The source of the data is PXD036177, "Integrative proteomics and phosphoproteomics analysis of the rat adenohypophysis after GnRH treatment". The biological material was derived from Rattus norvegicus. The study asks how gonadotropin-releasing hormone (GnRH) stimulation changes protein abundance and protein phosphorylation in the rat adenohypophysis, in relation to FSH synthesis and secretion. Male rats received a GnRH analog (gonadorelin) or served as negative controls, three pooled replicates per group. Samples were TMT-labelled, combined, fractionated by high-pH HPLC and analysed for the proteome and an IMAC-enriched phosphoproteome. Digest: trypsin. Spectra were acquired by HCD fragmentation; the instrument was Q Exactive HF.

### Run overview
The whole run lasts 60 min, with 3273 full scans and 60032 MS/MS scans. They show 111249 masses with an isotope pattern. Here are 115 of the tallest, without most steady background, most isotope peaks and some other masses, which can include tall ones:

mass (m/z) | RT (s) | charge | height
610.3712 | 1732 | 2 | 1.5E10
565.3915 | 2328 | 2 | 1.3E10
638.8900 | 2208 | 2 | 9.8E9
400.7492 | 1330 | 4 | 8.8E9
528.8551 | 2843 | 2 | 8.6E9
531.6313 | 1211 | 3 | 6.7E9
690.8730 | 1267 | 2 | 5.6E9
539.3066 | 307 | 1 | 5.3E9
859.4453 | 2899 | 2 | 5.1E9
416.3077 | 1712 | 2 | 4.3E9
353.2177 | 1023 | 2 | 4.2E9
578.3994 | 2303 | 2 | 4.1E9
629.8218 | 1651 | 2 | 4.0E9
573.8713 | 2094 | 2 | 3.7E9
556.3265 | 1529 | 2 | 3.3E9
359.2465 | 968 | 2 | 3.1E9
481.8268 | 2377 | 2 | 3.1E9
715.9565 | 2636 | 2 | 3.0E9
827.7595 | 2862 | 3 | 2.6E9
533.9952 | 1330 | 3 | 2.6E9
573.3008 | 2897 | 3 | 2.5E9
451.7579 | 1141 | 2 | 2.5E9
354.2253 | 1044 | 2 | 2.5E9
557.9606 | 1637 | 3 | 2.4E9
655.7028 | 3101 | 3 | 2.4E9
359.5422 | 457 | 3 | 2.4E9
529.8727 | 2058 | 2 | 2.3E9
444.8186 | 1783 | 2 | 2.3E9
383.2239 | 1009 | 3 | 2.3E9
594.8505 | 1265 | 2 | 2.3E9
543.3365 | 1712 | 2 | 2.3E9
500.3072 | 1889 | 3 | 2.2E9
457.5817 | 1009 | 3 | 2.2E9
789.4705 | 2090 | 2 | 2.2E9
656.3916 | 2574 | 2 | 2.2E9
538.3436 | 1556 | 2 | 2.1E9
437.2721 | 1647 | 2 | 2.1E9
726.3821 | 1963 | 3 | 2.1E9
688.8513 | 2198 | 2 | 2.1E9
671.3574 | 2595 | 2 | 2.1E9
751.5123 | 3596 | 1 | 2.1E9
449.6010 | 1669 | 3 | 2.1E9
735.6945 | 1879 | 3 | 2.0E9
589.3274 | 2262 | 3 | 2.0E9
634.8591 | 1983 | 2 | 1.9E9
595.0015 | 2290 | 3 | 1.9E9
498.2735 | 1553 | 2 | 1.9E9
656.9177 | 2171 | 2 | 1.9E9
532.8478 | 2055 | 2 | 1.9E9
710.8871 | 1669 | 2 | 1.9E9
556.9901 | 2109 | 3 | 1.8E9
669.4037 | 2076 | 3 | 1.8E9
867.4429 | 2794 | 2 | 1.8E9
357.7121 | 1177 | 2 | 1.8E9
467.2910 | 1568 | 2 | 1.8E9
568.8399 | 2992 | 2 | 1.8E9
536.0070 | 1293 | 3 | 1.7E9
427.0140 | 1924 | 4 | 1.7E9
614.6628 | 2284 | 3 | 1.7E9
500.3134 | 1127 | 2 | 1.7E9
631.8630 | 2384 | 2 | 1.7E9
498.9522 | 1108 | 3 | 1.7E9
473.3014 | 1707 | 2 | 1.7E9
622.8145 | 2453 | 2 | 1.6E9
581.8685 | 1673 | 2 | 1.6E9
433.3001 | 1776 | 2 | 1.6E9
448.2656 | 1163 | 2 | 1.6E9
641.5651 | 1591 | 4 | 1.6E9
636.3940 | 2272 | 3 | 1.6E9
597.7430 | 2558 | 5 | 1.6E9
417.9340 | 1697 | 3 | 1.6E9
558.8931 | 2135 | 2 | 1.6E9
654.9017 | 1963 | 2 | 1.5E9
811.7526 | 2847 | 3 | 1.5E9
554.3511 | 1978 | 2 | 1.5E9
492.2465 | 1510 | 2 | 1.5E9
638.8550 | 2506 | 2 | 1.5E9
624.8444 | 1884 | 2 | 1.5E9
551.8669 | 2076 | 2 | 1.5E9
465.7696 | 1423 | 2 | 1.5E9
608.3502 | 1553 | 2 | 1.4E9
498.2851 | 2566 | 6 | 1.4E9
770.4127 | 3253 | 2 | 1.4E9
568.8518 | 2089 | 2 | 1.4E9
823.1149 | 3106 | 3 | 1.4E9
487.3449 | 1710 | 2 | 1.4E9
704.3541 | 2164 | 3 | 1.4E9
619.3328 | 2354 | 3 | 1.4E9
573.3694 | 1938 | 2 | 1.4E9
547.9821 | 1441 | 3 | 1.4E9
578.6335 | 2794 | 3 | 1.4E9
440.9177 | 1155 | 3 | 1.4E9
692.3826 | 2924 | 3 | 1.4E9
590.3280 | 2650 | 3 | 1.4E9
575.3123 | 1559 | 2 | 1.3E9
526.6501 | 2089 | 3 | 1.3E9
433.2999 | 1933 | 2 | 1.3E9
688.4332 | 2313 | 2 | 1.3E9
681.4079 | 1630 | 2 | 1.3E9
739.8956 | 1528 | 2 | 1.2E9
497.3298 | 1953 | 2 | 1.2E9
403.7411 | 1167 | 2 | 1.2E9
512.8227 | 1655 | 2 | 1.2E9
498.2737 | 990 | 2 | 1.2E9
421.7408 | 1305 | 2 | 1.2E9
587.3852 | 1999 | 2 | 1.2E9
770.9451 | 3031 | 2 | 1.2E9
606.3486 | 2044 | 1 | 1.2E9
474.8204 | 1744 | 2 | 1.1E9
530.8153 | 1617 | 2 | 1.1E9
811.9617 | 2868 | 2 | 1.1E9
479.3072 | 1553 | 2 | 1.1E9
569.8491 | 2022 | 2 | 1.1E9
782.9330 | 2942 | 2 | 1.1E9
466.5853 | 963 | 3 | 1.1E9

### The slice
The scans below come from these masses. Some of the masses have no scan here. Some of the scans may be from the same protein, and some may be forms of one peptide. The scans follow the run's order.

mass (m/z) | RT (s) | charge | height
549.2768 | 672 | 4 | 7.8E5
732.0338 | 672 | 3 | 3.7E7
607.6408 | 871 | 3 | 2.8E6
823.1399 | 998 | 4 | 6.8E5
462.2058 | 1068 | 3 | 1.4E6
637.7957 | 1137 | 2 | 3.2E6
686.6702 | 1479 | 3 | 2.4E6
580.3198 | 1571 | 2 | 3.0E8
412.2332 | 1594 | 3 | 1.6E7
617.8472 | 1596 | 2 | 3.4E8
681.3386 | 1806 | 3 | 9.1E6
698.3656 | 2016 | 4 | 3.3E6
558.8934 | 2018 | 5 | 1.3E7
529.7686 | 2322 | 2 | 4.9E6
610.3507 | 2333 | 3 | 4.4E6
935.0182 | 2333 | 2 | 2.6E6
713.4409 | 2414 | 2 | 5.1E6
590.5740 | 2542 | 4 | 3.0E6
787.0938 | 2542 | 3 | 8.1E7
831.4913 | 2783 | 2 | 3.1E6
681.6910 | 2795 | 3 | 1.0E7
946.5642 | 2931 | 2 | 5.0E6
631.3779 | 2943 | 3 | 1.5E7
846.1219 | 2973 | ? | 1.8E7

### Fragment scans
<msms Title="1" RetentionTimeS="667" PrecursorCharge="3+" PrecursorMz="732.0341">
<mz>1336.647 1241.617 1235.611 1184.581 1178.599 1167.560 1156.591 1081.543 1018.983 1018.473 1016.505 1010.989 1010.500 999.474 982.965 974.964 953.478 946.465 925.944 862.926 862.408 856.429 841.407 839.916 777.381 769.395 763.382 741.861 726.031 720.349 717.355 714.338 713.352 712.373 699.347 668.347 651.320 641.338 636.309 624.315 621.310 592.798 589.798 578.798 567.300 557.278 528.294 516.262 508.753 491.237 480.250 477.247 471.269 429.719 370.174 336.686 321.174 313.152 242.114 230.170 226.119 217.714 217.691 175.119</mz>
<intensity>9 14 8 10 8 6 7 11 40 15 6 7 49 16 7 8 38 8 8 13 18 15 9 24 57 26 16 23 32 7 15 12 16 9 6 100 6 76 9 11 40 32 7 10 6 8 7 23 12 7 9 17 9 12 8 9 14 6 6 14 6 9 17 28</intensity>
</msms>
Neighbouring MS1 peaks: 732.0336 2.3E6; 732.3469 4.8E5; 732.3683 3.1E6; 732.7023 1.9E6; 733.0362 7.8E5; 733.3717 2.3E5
Peptide call: [+229.1629]-NGDRGETGPAGPSGAP[+15.9949]GPAGAR (90%)
Source protein: Collagen alpha-1(III) chain (Col3a1, P13941)
Assignments: 175.119 y1; 471.269 y5; 528.294 y6; 641.338 y7; 321.174 y7²⁺; 712.373 y8; 769.395 y9; 856.429 y10; 953.478 y11; 477.247 y11²⁺; 1010.500 y12; 1081.543 y13; 1178.599 y14; 589.798 y14²⁺; 1235.611 y15; 1336.647 y16; 839.916 y19²⁺; 925.944 y21²⁺; 516.262 b3; 336.686 b4²⁺; 429.719 b6²⁺; 480.250 b7²⁺; 1016.505 b8; 508.753 b8²⁺; 557.278 b9²⁺; 1184.581 b10; 592.798 b10²⁺; 1241.617 b11; 621.310 b11²⁺; 713.352 b13²⁺; 741.861 b14²⁺; 777.381 b15²⁺; 862.408 b17²⁺; 946.465 b19²⁺; 974.964 b20²⁺; 624.315 y7-NH3; 841.407 b6-NH3; 999.474 b8-NH3; 1167.560 b10-NH3; 1156.591 a10; 726.031 precursor-H2O³⁺; 226.119 internal GPA; 242.114 internal GPS; 313.152 internal AGPS; 230.170 whole tag

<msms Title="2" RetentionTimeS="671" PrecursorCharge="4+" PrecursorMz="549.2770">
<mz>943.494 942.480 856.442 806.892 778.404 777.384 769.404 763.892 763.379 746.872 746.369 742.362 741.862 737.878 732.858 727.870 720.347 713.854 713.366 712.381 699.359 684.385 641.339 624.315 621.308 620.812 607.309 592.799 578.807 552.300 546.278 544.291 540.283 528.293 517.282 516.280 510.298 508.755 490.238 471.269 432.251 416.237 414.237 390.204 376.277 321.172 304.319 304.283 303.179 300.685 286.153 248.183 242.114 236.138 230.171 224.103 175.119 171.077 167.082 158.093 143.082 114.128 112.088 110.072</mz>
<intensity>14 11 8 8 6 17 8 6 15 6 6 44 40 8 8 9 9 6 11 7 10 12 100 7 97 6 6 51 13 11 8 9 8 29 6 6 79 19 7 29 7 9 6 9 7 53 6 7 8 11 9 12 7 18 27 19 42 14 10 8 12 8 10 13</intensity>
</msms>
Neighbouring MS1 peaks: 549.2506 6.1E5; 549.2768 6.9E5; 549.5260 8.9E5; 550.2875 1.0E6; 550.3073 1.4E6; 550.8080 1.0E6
The same neutral mass as scan 1, in a different charge state and at about the same time. Shared peaks include scan 1's y1, y5, y6, y7, y7²⁺, y8, y9 and y10.
Peptide call: [+229.1629]-NGDRGETGPAGPSGAP[+15.9949]GPAGAR (75%)
Source protein: Collagen alpha-1(III) chain (Col3a1, P13941), if the peptide is right
Assignments: 175.119 y1; 303.179 y3; 471.269 y5; 236.138 y5²⁺; 528.293 y6; 641.339 y7; 321.172 y7²⁺; 712.381 y8; 769.404 y9; 856.442 y10; 508.755 b8²⁺; 592.799 b10²⁺; 621.308 b11²⁺; 741.862 b14²⁺; 777.384 b15²⁺; 158.093 y1-NH3; 286.153 y3-NH3; 624.315 y7-NH3; 732.858 b14-H2O²⁺; 143.082 internal P[+15.9949]G-CO; 171.077 internal P[+15.9949]G; 224.103 internal GPS-H2O; 242.114 internal GPS; 112.088 Imm-R-NH3; 230.171 whole tag; 742.362 b14²⁺ iso1

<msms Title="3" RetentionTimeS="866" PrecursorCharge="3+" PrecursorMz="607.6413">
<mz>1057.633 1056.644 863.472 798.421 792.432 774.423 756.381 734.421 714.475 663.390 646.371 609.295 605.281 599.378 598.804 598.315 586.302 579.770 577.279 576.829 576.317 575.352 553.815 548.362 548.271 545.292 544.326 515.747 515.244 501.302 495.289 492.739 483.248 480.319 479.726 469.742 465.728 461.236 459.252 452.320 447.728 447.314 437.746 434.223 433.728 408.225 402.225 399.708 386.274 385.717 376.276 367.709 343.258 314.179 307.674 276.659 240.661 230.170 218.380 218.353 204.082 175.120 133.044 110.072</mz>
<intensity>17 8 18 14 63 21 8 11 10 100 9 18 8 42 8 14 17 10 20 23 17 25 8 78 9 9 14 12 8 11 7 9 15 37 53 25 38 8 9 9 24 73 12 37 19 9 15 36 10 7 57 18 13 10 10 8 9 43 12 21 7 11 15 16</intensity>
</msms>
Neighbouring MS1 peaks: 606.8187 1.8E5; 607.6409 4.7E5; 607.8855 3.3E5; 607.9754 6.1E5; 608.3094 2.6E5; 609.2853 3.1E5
Peptide call: [+229.1629]-IHM[+15.9949]GNC[+57.0215]AEN[+0.9840]TAK[+229.1629] (99%)
Source protein: Acetyl-CoA acetyltransferase, mitochondrial (Acat1, P17764)
Assignments: 376.276 y1; 447.314 y2; 548.362 y3; 663.390 y4; 792.432 y5; 863.472 y6; 343.258 b1; 480.319 b2; 240.661 b2²⁺; 314.179 b3²⁺; 798.421 b5; 399.708 b5²⁺; 479.726 b6²⁺; 515.244 b7²⁺; 579.770 b8²⁺; 646.371 y4-NH3; 774.423 y5-H2O; 734.421 b5-CH4SO; 452.320 a2; 110.072 Imm-H; 133.044 Imm-C(cam); 230.170 whole tag

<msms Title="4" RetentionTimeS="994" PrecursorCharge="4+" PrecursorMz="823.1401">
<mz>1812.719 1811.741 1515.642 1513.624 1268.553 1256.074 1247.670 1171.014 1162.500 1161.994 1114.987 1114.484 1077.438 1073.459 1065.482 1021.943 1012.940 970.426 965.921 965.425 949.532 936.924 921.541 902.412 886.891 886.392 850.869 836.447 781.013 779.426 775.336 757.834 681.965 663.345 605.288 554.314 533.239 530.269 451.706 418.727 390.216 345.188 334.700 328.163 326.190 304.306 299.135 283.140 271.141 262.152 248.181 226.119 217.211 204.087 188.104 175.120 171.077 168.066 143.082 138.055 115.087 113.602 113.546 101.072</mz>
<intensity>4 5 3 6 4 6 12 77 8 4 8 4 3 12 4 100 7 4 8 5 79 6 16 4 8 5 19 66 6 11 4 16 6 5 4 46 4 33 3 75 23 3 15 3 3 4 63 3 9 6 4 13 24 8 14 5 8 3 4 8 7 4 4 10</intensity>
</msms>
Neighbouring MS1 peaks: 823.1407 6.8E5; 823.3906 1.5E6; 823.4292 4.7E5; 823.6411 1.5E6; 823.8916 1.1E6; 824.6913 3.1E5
Peptide call: [+229.1629]-GPP[+15.9949]GPQGLP[+15.9949]GQP[+15.9949]GTAGEP[+15.9949]GRDGNP[+15.9949]GSDGQP[+15.9949]GR (65%)
Source protein: Collagen alpha-1(III) chain (Col3a1, P13941), if the peptide is right
Assignments: 175.120 y1; 345.188 y3; 530.269 y5; 902.412 y9; 451.706 y9²⁺; 1073.459 y11; 757.834 y15²⁺; 850.869 y17²⁺; 886.392 y18²⁺; 936.924 y19²⁺; 965.425 y20²⁺; 1021.943 y21²⁺; 1114.484 y23²⁺; 1171.014 y24²⁺; 781.013 y24³⁺; 1256.074 y26²⁺; 554.314 b4; 779.426 b6; 836.447 b7; 949.532 b8; 1247.670 b11; 328.163 y3-NH3; 1012.940 y21-H2O²⁺; 1077.438 y22-NH3²⁺; 1161.994 y24-H2O²⁺; 1162.500 y24-NH3²⁺; 921.541 a8; 143.082 internal P[+15.9949]G-CO; 171.077 internal P[+15.9949]G; 226.119 internal PQ; 283.140 internal GPQ; 299.135 internal P[+15.9949]GQ; 101.072 Imm-Q; 886.891 y18²⁺ iso1; 965.921 y20²⁺ iso1; 1114.987 y23²⁺ iso1

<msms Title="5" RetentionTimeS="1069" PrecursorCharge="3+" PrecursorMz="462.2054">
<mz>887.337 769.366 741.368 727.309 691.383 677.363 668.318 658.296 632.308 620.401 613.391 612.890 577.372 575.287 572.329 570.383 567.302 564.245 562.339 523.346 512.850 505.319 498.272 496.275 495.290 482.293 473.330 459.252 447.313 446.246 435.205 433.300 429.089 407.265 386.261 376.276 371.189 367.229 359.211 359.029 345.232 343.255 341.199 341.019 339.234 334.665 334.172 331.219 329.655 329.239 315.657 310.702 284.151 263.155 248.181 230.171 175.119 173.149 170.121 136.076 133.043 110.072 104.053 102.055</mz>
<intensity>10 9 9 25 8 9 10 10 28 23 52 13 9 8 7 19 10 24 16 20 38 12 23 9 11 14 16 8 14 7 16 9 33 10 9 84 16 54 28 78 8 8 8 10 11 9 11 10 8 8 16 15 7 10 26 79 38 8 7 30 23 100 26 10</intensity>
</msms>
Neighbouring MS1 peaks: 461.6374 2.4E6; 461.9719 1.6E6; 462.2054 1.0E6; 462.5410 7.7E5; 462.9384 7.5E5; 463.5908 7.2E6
Peptide call: [+229.1629]-HMC[+57.0215]YEMER (99%)
Source protein: Sodium leak channel NALCN (Nalcn, Q6Q760)
Assignments: 175.119 y1; 435.205 y3; 564.245 y4; 727.309 y5; 887.337 y6; 367.229 b1; 498.272 b2; 658.296 b3; 329.655 b3²⁺; 339.234 a1; 102.055 Imm-E; 104.053 Imm-M; 110.072 Imm-H; 133.043 Imm-C(cam); 136.076 Imm-Y; 230.171 whole tag

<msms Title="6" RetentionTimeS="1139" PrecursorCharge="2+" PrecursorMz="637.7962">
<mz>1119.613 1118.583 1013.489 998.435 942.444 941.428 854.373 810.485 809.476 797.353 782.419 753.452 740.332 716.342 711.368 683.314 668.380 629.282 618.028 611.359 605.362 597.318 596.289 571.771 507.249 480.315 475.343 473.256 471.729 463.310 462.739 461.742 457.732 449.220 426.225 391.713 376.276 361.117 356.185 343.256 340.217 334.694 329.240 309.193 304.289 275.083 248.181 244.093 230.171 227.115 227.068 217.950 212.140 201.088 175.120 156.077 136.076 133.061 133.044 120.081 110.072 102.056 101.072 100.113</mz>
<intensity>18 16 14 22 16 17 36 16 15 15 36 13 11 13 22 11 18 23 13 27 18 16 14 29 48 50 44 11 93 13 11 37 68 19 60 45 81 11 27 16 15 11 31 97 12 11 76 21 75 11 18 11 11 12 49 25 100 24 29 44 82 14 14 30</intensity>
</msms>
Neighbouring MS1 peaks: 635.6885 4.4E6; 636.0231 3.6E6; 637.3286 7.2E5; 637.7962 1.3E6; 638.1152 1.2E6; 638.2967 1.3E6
Peptide call: [+229.1629]-IHMGNC[+57.0215]AEN (99%)
Source protein: Acetyl-CoA acetyltransferase, mitochondrial (Acat1, P17764)
Assignments: 133.061 y1; 343.256 b1; 480.315 b2; 611.359 b3; 668.380 b4; 334.694 b4²⁺; 782.419 b5; 391.713 b5²⁺; 942.444 b6; 471.729 b6²⁺; 1013.489 b7; 507.249 b7²⁺; 571.771 b8²⁺; 244.093 y2-H2O; 629.282 precursor-NH3²⁺; 361.117 internal C[+57.0215]AE; 102.056 Imm-E; 110.072 Imm-H; 133.044 Imm-C(cam); 230.171 whole tag

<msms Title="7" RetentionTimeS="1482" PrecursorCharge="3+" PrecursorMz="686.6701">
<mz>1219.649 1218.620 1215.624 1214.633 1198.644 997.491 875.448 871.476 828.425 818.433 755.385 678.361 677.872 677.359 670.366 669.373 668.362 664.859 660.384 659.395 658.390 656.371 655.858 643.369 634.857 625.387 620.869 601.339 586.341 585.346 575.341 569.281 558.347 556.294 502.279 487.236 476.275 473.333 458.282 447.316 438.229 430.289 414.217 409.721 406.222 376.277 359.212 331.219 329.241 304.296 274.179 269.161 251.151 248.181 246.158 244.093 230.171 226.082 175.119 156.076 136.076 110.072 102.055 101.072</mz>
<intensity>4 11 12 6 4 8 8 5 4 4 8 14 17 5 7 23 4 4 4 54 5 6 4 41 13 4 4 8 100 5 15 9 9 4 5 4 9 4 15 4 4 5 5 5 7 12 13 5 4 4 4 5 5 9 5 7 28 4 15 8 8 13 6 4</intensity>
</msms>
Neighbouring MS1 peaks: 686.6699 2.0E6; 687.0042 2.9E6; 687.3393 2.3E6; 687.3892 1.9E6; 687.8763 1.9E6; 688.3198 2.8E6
Peptide call: [+229.1629]-M[+15.9949]VVNEGADGGQSVYHIH (99%)
Source protein: Adenosine 5'-monophosphoramidase HINT1 (Hint1, P62959)
Assignments: 156.076 y1; 269.161 y2; 406.222 y3; 569.281 y4; 668.362 y5; 755.385 y6; 997.491 y9; 476.275 b2; 575.341 b3; 818.433 b5; 875.448 b6; 251.151 y2-H2O; 625.387 b4-CH4SO; 101.072 Imm-Q; 102.055 Imm-E; 110.072 Imm-H; 136.076 Imm-Y; 230.171 whole tag

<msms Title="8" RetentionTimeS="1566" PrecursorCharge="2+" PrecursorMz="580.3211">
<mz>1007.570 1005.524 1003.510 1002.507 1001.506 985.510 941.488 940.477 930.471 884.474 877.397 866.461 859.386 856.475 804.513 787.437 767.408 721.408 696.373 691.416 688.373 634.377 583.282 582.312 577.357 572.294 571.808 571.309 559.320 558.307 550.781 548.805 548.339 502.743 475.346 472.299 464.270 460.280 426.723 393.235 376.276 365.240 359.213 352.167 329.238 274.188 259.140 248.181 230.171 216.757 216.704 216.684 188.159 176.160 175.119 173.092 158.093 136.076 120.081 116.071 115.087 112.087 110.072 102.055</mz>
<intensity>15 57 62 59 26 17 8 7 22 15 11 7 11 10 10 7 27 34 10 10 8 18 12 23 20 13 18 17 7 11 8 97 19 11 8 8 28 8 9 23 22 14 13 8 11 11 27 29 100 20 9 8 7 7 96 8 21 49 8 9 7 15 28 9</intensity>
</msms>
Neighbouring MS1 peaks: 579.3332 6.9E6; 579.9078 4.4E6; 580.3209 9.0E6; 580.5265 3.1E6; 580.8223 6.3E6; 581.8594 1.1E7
Peptide call: [+229.1629]-YAIGSYTR (99%)
Source protein: Acetyl-CoA acetyltransferase, mitochondrial (Acat1, P17764)
Assignments: 175.119 y1; 583.282 y5; 696.373 y6; 767.408 y7; 393.235 b1; 464.270 b2; 577.357 b3; 634.377 b4; 721.408 b5; 884.474 b6; 985.510 b7; 158.093 y1-NH3; 259.140 y2-NH3; 866.461 b6-H2O; 365.240 a1; 856.475 a6; 571.309 precursor-H2O²⁺; 571.808 precursor-NH3²⁺; 112.087 Imm-R-NH3; 136.076 Imm-Y; 230.171 whole tag

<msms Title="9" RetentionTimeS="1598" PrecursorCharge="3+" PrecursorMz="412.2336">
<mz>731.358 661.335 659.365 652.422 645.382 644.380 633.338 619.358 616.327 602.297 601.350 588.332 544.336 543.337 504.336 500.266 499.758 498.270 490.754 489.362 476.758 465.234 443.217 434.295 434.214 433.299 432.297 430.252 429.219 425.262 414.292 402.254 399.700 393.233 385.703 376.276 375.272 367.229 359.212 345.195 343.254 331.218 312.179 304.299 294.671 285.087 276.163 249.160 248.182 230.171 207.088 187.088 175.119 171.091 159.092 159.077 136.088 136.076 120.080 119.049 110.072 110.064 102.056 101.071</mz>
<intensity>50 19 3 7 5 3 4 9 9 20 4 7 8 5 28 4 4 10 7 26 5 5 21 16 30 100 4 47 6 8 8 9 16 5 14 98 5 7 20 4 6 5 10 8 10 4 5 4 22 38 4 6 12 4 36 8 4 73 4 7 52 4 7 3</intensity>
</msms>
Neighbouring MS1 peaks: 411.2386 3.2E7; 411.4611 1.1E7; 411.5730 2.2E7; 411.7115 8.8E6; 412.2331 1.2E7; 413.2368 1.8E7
Peptide call: [+229.1629]-EAWDAGK[+229.1629] (99%)
Source protein: Acetyl-CoA acetyltransferase, mitochondrial (Acat1, P17764)
Assignments: 376.276 y1; 433.299 y2; 504.336 y3; 619.358 y4; 359.212 b1; 430.252 b2; 616.327 b3; 731.358 b4; 601.350 y4-H2O; 331.218 a1; 402.254 a2; 588.332 a3; 102.056 Imm-E; 159.092 Imm-W; 230.171 whole tag

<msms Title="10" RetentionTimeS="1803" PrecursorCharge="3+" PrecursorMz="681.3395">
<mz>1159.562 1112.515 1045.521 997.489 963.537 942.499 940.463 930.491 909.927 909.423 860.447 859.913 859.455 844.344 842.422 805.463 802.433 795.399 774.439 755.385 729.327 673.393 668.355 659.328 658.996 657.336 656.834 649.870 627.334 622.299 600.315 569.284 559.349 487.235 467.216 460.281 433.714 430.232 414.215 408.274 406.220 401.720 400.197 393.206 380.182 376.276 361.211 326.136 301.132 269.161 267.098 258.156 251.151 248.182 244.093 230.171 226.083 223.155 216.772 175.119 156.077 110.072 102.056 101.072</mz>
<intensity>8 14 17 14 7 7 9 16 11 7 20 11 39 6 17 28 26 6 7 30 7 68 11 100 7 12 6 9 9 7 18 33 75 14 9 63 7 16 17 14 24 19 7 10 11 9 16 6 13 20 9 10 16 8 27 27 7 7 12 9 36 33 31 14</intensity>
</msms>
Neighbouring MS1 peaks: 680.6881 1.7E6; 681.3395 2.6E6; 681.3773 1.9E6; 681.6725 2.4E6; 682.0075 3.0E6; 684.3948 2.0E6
Relative to scan 7, the neutral mass is about 15.99 Da lighter. Shared peaks include scan 7's y1, y2, y3, y4, y5, y6 and y9. Moved by the same mass: that scan's b2 to 460.281, b3 to 559.349, b5 to 802.433, b6 to 859.455.
Peptide call: [+229.1629]-MVVNEGADGGQSVYHIH (99%)
Source protein: Adenosine 5'-monophosphoramidase HINT1 (Hint1, P62959)
Assignments: 156.077 y1; 269.161 y2; 406.220 y3; 569.284 y4; 668.355 y5; 755.385 y6; 940.463 y8; 997.489 y9; 1112.515 y10; 361.211 b1; 460.281 b2; 559.349 b3; 673.393 b4; 802.433 b5; 859.455 b6; 930.491 b7; 1045.521 b8; 1159.562 b10; 251.151 y2-H2O; 433.714 y7-NH3²⁺; 842.422 b6-NH3; 774.439 a5; 226.083 internal NE-H2O; 244.093 internal NE; 301.132 internal YH; 400.197 internal VYH; 414.215 internal YHI; 487.235 internal SVYH; 101.072 Imm-Q; 102.056 Imm-E; 110.072 Imm-H; 230.171 whole tag

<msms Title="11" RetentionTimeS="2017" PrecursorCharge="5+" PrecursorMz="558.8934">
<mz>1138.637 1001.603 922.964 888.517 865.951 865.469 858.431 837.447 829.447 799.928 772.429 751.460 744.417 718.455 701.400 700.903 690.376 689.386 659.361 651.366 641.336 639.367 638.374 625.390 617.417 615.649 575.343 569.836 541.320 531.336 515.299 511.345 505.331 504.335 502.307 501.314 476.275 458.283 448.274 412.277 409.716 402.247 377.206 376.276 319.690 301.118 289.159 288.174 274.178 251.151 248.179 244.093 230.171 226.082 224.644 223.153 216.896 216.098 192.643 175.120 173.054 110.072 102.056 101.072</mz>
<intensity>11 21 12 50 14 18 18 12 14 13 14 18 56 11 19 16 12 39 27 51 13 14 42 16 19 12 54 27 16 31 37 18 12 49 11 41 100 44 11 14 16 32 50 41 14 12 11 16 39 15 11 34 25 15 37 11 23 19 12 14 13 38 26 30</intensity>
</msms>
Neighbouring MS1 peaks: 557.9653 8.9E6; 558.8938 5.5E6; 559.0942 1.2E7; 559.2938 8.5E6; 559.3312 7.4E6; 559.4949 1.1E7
Compared with scan 7, this peptide measures about 732.44 Da heavier. Recurring here: that scan's b2 and b3. Shifted by that mass: scan 7's y1 to 888.517 (y8 here), y2 to 1001.603 (y9 here).
Peptide call: [+229.1629]-M[+15.9949]VVNEGADGGQSVYHIHLHVLGGR (99%)
Source protein: Adenosine 5'-monophosphoramidase HINT1 (Hint1, P62959)
Assignments: 175.120 y1; 289.159 y3; 402.247 y4; 501.314 y5; 638.374 y6; 319.690 y6²⁺; 751.460 y7; 888.517 y8; 1001.603 y9; 569.836 y10²⁺; 651.366 y11²⁺; 700.903 y12²⁺; 744.417 y13²⁺; 865.469 y16²⁺; 615.649 y17³⁺; 377.206 b1; 476.275 b2; 575.343 b3; 689.386 b4; 799.928 y14-NH3²⁺; 412.277 b2-CH4SO; 511.345 b3-CH4SO; 625.390 b4-CH4SO; 858.431 b6-NH3; 173.054 internal DG; 216.098 internal QS; 223.153 internal HI-CO; 226.082 internal NE-H2O; 244.093 internal NE; 251.151 internal HI; 101.072 Imm-Q; 102.056 Imm-E; 110.072 Imm-H; 230.171 whole tag; 701.400 y12²⁺ iso1

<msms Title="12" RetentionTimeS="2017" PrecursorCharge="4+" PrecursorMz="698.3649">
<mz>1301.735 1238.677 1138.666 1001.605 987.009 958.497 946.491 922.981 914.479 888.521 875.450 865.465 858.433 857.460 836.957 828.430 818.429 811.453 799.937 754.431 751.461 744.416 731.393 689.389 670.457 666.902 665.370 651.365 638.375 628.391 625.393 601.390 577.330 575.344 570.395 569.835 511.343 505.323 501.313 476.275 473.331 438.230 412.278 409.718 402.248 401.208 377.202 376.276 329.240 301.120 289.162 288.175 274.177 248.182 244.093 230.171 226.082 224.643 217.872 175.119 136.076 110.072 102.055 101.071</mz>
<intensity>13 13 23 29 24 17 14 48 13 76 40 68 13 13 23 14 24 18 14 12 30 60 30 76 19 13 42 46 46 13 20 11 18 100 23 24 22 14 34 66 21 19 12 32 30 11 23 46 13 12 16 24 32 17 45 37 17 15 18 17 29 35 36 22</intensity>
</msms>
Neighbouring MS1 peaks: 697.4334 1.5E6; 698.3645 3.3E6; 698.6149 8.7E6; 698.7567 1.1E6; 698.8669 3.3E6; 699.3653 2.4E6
The same neutral mass as scan 11, in a different charge state and at about the same time. Recurring here: that scan's y6, y7, y8, y9, y10²⁺, y11²⁺, y13²⁺ and y16²⁺.
Peptide call: [+229.1629]-M[+15.9949]VVNEGADGGQSVYHIHLHVLGGR (99%)
Source protein: Adenosine 5'-monophosphoramidase HINT1 (Hint1, P62959)
Assignments: 175.119 y1; 289.162 y3; 402.248 y4; 501.313 y5; 638.375 y6; 751.461 y7; 888.521 y8; 1001.605 y9; 1138.666 y10; 569.835 y10²⁺; 1301.735 y11; 651.365 y11²⁺; 744.416 y13²⁺; 836.957 y15²⁺; 865.465 y16²⁺; 922.981 y17²⁺; 958.497 y18²⁺; 987.009 y19²⁺; 377.202 b1; 476.275 b2; 575.344 b3; 689.389 b4; 818.429 b5; 875.450 b6; 946.491 b7; 799.937 y14-NH3²⁺; 828.430 y15-NH3²⁺; 914.479 y17-NH3²⁺; 412.278 b2-CH4SO; 511.343 b3-CH4SO; 625.393 b4-CH4SO; 754.431 b5-CH4SO; 811.453 b6-CH4SO; 858.433 b6-NH3; 226.082 internal NE-H2O; 244.093 internal NE; 101.071 Imm-Q; 102.055 Imm-E; 110.072 Imm-H; 136.076 Imm-Y; 230.171 whole tag

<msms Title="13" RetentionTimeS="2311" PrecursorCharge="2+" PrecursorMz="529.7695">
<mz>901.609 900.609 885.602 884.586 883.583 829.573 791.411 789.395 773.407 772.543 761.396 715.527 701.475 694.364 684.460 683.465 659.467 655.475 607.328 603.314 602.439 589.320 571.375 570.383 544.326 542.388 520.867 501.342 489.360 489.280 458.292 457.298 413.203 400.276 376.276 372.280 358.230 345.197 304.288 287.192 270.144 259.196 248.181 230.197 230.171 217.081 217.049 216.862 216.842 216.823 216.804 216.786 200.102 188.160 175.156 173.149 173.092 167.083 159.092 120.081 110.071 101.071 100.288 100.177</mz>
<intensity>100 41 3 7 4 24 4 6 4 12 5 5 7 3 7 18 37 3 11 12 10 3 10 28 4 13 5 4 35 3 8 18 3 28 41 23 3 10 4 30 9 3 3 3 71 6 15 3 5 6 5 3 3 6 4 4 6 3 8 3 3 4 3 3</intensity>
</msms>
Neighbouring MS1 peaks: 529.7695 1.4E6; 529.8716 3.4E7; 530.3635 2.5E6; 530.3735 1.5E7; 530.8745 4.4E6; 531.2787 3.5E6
Peptide call: [+229.1629]-QMNWPPG (85%)
Source protein: Adenosine 5'-monophosphoramidase HINT1 (Hint1, P62959)
Assignments: 173.092 y2; 270.144 y3; 358.230 b1; 603.314 b3; 789.395 b4; 761.396 a4; 101.071 Imm-Q; 159.092 Imm-W; 230.171 whole tag

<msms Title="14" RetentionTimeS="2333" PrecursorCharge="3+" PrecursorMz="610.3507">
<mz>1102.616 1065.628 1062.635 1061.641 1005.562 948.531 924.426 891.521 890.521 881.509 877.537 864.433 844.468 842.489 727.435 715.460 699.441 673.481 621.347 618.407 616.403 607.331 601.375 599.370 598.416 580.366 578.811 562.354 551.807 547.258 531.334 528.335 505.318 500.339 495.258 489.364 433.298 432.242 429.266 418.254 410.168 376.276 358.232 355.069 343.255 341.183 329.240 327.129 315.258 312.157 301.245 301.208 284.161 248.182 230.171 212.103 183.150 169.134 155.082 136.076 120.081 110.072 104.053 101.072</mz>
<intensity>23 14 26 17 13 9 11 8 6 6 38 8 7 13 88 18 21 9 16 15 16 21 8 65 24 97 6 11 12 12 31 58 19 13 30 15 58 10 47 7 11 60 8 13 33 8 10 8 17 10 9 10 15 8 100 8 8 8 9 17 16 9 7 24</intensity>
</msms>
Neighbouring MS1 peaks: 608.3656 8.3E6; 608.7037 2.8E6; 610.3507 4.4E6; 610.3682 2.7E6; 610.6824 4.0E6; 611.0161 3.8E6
Peptide call: [+229.1629]-AQVAQPGGDT[-18.0106]IFGK[+229.1629] (65%) or [+229.1629]-AQVAQPGGD[-18.0106]TIFGK[+229.1629] (25%)
Source protein: Adenosine 5'-monophosphoramidase HINT1 (Hint1, P62959)
Assignments, taking the likeliest candidate: 376.276 y1; 433.298 y2; 580.366 y3; 891.521 y6; 948.531 y7; 1005.562 y8; 1102.616 y9; 551.807 y9²⁺; 301.208 b1; 429.266 b2; 528.335 b3; 599.370 b4; 727.435 b5; 881.509 b7; 562.354 y3-H2O; 607.331 y10-NH3²⁺; 500.339 a3; 699.441 a5; 155.082 internal PG; 212.103 internal PGG; 312.157 internal DT[-18.0106]I; 327.129 internal PGGD; 410.168 internal PGGDT[-18.0106]; 101.072 Imm-Q; 120.081 Imm-F; 230.171 whole tag

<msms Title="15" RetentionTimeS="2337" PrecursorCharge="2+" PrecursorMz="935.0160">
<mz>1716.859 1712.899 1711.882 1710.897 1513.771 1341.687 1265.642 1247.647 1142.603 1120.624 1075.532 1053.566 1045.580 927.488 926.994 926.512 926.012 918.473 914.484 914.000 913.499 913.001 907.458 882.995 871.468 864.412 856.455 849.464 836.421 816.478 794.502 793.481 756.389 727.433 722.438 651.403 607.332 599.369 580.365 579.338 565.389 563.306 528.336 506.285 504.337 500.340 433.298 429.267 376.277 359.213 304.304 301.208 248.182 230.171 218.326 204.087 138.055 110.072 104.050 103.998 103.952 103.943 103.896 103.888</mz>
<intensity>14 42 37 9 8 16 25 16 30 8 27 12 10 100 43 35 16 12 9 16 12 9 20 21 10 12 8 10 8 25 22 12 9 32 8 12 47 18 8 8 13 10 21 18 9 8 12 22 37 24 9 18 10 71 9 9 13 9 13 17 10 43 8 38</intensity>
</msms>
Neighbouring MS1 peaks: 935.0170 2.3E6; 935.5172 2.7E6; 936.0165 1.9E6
Peptide call: [+229.1629]-AQVAQPGGDTIFGK[+229.1629], carrying a sodium ion in place of a proton (+21.982 Da) at an undetermined site (90%)
Source protein: Adenosine 5'-monophosphoramidase HINT1 (Hint1, P62959)
Assignments: 376.277 y1; 433.298 y2; 580.365 y3; 794.502 y5; 1142.603 y9; 1341.687 y11; 301.208 b1; 429.267 b2; 528.336 b3; 599.369 b4; 727.433 b5; 1075.532 b9; 913.499 y6-H2O; 914.484 y6-NH3; 500.340 a3; 926.012 precursor-H2O²⁺; 926.512 precursor-NH3²⁺; 230.171 whole tag

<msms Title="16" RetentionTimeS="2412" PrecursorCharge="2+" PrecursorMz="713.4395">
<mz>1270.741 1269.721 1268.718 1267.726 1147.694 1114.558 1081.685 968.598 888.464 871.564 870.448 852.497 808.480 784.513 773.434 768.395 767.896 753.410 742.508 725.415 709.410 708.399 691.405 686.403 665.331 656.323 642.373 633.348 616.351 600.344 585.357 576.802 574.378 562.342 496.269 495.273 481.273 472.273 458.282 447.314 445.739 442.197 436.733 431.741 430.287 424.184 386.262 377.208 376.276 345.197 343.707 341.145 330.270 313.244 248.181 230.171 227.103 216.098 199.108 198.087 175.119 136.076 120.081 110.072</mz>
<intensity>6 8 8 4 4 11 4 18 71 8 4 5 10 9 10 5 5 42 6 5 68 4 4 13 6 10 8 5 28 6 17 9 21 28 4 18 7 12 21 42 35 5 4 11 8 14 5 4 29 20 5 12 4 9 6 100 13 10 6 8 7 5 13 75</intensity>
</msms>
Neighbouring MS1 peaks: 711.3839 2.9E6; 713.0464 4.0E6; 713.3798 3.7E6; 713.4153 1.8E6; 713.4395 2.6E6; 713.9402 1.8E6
Peptide call: [+229.1629]-DLPSPLPTK[+229.1629] (90%)
Source protein: Cold shock domain-containing protein C2 (Csdc2, Q63430)
Assignments: 376.276 y1; 574.378 y3; 784.513 y5; 968.598 y7; 1081.685 y8; 345.197 b1; 458.282 b2; 642.373 b4; 852.497 b6; 430.287 a2; 230.171 whole tag

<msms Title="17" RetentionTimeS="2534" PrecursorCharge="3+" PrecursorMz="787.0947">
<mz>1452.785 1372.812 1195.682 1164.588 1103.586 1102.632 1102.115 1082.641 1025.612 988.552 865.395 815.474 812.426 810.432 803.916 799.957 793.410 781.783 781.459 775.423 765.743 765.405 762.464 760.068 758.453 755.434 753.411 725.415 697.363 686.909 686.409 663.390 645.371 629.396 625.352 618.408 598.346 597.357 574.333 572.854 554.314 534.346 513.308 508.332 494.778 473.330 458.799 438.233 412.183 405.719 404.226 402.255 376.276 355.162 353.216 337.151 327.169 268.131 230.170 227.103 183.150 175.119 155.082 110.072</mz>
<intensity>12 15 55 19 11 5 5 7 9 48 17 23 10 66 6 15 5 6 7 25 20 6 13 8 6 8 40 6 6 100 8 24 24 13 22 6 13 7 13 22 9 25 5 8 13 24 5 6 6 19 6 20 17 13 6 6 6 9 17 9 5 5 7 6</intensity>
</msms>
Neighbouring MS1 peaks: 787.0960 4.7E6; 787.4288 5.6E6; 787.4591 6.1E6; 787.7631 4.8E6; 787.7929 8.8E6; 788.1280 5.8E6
Peptide call: [+229.1629]-GPP[+15.9949]GAQGPP[+15.9949]GSP[+15.9949]GPLGIAGLTGAR (70%)
Source protein: Collagen alpha-1(III) chain (Col3a1, P13941), if the peptide is right
Assignments: 175.119 y1; 404.226 y4; 574.333 y6; 645.371 y7; 758.453 y8; 815.474 y9; 1025.612 y11; 513.308 y11²⁺; 1082.641 y12; 1195.682 y13; 598.346 y13²⁺; 1452.785 y16; 775.423 y17²⁺; 554.314 b4; 625.352 b5; 753.411 b6; 810.432 b7; 1164.588 b11; 793.410 b7-NH3; 597.357 a5; 725.415 a6; 268.131 internal PP[+15.9949]G; 355.162 internal PP[+15.9949]GS; 438.233 internal P[+15.9949]GPLG; 230.170 whole tag

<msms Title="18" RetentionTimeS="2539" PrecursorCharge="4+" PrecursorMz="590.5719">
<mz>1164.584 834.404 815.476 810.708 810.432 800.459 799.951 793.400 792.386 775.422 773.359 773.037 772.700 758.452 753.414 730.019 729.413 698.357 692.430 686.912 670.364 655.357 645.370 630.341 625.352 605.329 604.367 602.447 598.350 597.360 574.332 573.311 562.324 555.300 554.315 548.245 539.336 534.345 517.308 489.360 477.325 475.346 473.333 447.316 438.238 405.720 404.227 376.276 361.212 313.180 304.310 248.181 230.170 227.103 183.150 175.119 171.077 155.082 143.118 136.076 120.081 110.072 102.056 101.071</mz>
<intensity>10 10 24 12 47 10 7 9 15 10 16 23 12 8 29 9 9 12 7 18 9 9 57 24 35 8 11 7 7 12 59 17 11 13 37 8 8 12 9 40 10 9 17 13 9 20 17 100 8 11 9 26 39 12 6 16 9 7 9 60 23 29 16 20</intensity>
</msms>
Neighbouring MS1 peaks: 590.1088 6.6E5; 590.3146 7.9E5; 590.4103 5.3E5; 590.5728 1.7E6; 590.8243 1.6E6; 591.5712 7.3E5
Peptide call: [+229.1629]-GPP[+15.9949]GAQGPP[+15.9949]GSP[+15.9949]GPLGIAGLTGAR (60%)
Source protein: Collagen alpha-1(III) chain (Col3a1, P13941), if the peptide is right
Assignments: 175.119 y1; 404.227 y4; 517.308 y5; 574.332 y6; 645.370 y7; 758.452 y8; 815.476 y9; 598.350 y13²⁺; 775.422 y17²⁺; 554.315 b4; 625.352 b5; 753.414 b6; 810.432 b7; 1164.584 b11; 793.400 b7-NH3; 597.360 a5; 438.238 internal P[+15.9949]GPLG; 101.071 Imm-Q; 230.170 whole tag

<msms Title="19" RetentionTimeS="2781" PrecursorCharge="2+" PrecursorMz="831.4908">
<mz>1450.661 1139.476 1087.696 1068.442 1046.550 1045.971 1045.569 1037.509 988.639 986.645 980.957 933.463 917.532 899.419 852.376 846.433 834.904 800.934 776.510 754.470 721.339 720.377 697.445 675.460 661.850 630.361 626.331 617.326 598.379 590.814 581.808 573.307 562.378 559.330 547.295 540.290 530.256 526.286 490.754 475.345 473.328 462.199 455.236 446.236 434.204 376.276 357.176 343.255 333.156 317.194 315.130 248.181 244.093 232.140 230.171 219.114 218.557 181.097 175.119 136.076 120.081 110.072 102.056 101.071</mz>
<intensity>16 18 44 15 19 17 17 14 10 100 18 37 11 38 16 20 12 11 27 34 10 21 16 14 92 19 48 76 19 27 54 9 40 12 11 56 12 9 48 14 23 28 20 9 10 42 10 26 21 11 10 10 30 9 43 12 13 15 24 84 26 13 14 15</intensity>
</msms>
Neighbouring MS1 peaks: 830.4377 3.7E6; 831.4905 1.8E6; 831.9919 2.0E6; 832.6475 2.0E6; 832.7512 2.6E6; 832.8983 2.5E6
Peptide call: FANEITPITISVK[+229.1629] (99%)
Source protein: Acetyl-CoA acetyltransferase, mitochondrial (Acat1, P17764)
Assignments: 376.276 y1; 475.345 y2; 562.378 y3; 675.460 y4; 776.510 y5; 986.645 y7; 1087.696 y8; 219.114 b2; 333.156 b3; 462.199 b4; 434.204 a4; 315.130 internal ANE; 357.176 internal NEI; 102.056 Imm-E; 120.081 Imm-F; 230.171 whole tag

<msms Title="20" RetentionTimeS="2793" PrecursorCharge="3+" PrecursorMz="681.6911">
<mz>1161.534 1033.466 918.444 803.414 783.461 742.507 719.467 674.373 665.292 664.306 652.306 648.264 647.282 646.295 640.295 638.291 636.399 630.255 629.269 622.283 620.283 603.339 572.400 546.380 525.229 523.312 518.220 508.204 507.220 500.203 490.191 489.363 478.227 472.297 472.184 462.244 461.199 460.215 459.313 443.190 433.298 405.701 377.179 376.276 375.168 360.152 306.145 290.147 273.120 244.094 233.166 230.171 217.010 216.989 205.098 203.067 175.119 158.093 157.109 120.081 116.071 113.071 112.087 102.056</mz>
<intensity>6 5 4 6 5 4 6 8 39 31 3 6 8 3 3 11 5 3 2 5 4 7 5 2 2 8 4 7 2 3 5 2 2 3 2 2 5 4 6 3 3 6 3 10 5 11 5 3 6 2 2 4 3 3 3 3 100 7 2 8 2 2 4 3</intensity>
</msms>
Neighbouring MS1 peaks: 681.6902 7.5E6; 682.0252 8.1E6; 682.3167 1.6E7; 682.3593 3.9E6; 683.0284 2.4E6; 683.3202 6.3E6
Peptide call: [+229.1629]-EIMAEDDQVFLM[+15.9949]K[+229.1629] (99%)
Source protein: Cytoplasmic dynein 1 light intermediate chain 1 (Dync1li1, Q9QXU8)
Assignments: 376.276 y1; 523.312 y2; 636.399 y3; 783.461 y4; 472.297 b2; 603.339 b3; 674.373 b4; 803.414 b5; 918.444 b6; 1033.466 b7; 1161.534 b8; 459.313 y2-CH4SO; 572.400 y3-CH4SO; 719.467 y4-CH4SO; 102.056 Imm-E; 120.081 Imm-F; 230.171 whole tag

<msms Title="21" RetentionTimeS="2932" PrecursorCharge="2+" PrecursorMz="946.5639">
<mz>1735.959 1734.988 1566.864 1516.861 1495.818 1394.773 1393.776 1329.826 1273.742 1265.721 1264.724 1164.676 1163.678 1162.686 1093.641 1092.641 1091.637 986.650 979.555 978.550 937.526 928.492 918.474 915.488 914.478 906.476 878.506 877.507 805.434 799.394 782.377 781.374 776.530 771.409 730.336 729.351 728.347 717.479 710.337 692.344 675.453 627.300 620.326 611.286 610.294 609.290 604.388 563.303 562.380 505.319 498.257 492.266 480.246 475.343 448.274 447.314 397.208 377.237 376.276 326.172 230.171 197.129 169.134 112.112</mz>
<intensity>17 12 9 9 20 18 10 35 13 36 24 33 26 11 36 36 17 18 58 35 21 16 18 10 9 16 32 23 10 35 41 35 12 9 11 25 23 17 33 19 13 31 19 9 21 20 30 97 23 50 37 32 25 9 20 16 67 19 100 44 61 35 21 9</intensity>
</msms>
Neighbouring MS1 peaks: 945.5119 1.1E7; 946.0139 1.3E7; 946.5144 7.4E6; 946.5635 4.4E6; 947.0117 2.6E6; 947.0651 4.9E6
Against scan 19, the neutral mass is about 230.15 Da heavier. Shared peaks include that scan's y1, y2, y3, y4 and y7. Moved by the same mass: that scan's b3 to 563.303, b4 to 692.344.
Peptide call: [+229.1629]-FAN[+0.9840]EITPITISVK[+229.1629] (99%)
Source protein: Acetyl-CoA acetyltransferase, mitochondrial (Acat1, P17764)
Assignments: 376.276 y1; 475.343 y2; 562.380 y3; 675.453 y4; 986.650 y7; 1329.826 y10; 377.237 b1; 448.274 b2; 563.303 b3; 692.344 b4; 805.434 b5; 906.476 b6; 1516.861 b12; 230.171 whole tag

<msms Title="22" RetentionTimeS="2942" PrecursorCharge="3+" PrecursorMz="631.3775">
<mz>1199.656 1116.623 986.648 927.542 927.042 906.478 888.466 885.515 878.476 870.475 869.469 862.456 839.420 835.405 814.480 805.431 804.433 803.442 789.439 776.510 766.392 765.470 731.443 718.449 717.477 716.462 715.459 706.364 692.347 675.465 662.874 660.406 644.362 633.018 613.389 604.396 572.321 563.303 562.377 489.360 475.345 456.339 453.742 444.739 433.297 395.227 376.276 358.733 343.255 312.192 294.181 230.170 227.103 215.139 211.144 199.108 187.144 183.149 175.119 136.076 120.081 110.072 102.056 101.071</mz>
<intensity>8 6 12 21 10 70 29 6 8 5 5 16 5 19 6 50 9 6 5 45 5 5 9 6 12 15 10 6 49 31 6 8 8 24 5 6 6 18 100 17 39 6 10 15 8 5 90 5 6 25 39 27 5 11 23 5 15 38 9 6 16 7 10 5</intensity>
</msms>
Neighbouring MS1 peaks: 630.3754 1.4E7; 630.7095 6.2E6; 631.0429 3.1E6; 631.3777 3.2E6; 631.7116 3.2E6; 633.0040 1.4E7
The same neutral mass as scan 21, in a different charge state and at about the same time. The peaks in common include that scan's b4, b5, b6, y1, y2, y3, y4 and y7.
Peptide call: [+229.1629]-FAN[+0.9840]EITPITISVK[+229.1629] (95%)
Source protein: Acetyl-CoA acetyltransferase, mitochondrial (Acat1, P17764)
Assignments: 376.276 y1; 475.345 y2; 562.377 y3; 675.465 y4; 776.510 y5; 986.648 y7; 563.303 b3; 692.347 b4; 805.431 b5; 906.478 b6; 1116.623 b8; 888.466 b6-H2O; 1199.656 b9-H2O; 183.149 internal PI-CO; 187.144 internal IT-CO; 199.108 internal TP; 211.144 internal PI; 215.139 internal IT; 294.181 internal ITP-H2O; 312.192 internal ITP; 102.056 Imm-E; 120.081 Imm-F; 230.170 whole tag

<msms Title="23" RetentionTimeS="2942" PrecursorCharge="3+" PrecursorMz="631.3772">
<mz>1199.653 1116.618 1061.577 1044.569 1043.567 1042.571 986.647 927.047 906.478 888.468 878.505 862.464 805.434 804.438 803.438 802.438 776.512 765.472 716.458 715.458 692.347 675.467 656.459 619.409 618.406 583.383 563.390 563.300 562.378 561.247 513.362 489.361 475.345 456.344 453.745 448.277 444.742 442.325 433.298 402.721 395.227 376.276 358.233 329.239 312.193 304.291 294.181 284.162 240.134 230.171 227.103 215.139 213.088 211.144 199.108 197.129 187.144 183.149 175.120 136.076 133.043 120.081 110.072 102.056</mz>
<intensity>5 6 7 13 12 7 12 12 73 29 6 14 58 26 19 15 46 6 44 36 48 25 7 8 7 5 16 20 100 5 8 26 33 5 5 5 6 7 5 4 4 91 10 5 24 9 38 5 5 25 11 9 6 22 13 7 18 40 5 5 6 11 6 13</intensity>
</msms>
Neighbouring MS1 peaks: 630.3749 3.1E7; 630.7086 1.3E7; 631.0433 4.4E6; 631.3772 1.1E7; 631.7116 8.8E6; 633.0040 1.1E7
The same precursor as scan 22 and at about the same time. Shared peaks include scan 22's b6, b8, y1, y2, y3, y4, y5 and y7.
Peptide call: [+229.1629]-FAN[+0.9840]EITPITISVK[+229.1629] (99%)
Source protein: Acetyl-CoA acetyltransferase, mitochondrial (Acat1, P17764)
Assignments: 376.276 y1; 475.345 y2; 562.378 y3; 675.467 y4; 776.512 y5; 986.647 y7; 448.277 b2; 563.300 b3; 692.347 b4; 805.434 b5; 906.478 b6; 1116.618 b8; 888.468 b6-H2O; 1199.653 b9-H2O; 183.149 internal PI-CO; 187.144 internal IT-CO; 197.129 internal IT-H2O; 199.108 internal TP; 211.144 internal PI; 215.139 internal IT; 294.181 internal ITP-H2O; 312.193 internal ITP; 102.056 Imm-E; 120.081 Imm-F; 230.171 whole tag

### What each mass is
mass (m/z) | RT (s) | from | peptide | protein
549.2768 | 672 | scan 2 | [+229.1629]-NGDRGETGPAGPSGAP[+15.9949]GPAGAR (uncertain) | Col3a1, if the peptide is right
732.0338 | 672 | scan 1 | [+229.1629]-NGDRGETGPAGPSGAP[+15.9949]GPAGAR | Col3a1
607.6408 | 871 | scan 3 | [+229.1629]-IHM[+15.9949]GNC[+57.0215]AEN[+0.9840]TAK[+229.1629] | Acat1
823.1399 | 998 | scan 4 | [+229.1629]-GPP[+15.9949]GPQGLP[+15.9949]GQP[+15.9949]GTAGEP[+15.9949]GRDGNP[+15.9949]GSDGQP[+15.9949]GR (uncertain) | Col3a1, if the peptide is right
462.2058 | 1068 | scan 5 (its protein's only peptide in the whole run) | [+229.1629]-HMC[+57.0215]YEMER | Nalcn (rests on one peptide)
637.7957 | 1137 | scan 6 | [+229.1629]-IHMGNC[+57.0215]AEN | Acat1
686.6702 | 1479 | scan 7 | [+229.1629]-M[+15.9949]VVNEGADGGQSVYHIH | Hint1
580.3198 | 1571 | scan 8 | [+229.1629]-YAIGSYTR | Acat1
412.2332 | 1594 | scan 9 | [+229.1629]-EAWDAGK[+229.1629] | Acat1
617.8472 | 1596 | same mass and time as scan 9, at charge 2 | [+229.1629]-EAWDAGK[+229.1629] | Acat1
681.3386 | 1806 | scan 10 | [+229.1629]-MVVNEGADGGQSVYHIH | Hint1
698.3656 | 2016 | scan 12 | [+229.1629]-M[+15.9949]VVNEGADGGQSVYHIHLHVLGGR | Hint1
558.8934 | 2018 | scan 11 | [+229.1629]-M[+15.9949]VVNEGADGGQSVYHIHLHVLGGR | Hint1
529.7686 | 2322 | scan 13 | [+229.1629]-QMNWPPG | Hint1
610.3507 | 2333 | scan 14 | [+229.1629]-AQVAQPGGDT[-18.0106]IFGK[+229.1629] (site uncertain) | Hint1
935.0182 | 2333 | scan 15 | [+229.1629]-AQVAQPGGDTIFGK[+229.1629], carrying a sodium ion in place of a proton (+21.982 Da) at an undetermined site | Hint1
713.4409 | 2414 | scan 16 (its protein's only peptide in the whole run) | [+229.1629]-DLPSPLPTK[+229.1629] | Csdc2 (rests on one peptide)
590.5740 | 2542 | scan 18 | [+229.1629]-GPP[+15.9949]GAQGPP[+15.9949]GSP[+15.9949]GPLGIAGLTGAR (uncertain) | Col3a1, if the peptide is right
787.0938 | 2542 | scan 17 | [+229.1629]-GPP[+15.9949]GAQGPP[+15.9949]GSP[+15.9949]GPLGIAGLTGAR (uncertain) | Col3a1, if the peptide is right
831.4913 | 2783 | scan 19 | FANEITPITISVK[+229.1629] | Acat1
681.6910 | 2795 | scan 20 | [+229.1629]-EIMAEDDQVFLM[+15.9949]K[+229.1629] | Dync1li1
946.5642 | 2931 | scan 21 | [+229.1629]-FAN[+0.9840]EITPITISVK[+229.1629] | Acat1
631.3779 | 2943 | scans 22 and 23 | [+229.1629]-FAN[+0.9840]EITPITISVK[+229.1629] | Acat1
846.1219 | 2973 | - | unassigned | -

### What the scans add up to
- Scans 3, 6, 8, 9, 19, 21, 22 and 23: 5 peptides of Acetyl-CoA acetyltransferase, mitochondrial (Acat1, P17764). These scans cover residues 188-199, 211-218 and 221-240 of its 424 residues.
- Scans 7, 10, 11, 12, 13, 14 and 15: 4 peptides of Adenosine 5'-monophosphoramidase HINT1 (Hint1, P62959). These scans cover residues 8-21 and 96-126 of its 126 residues.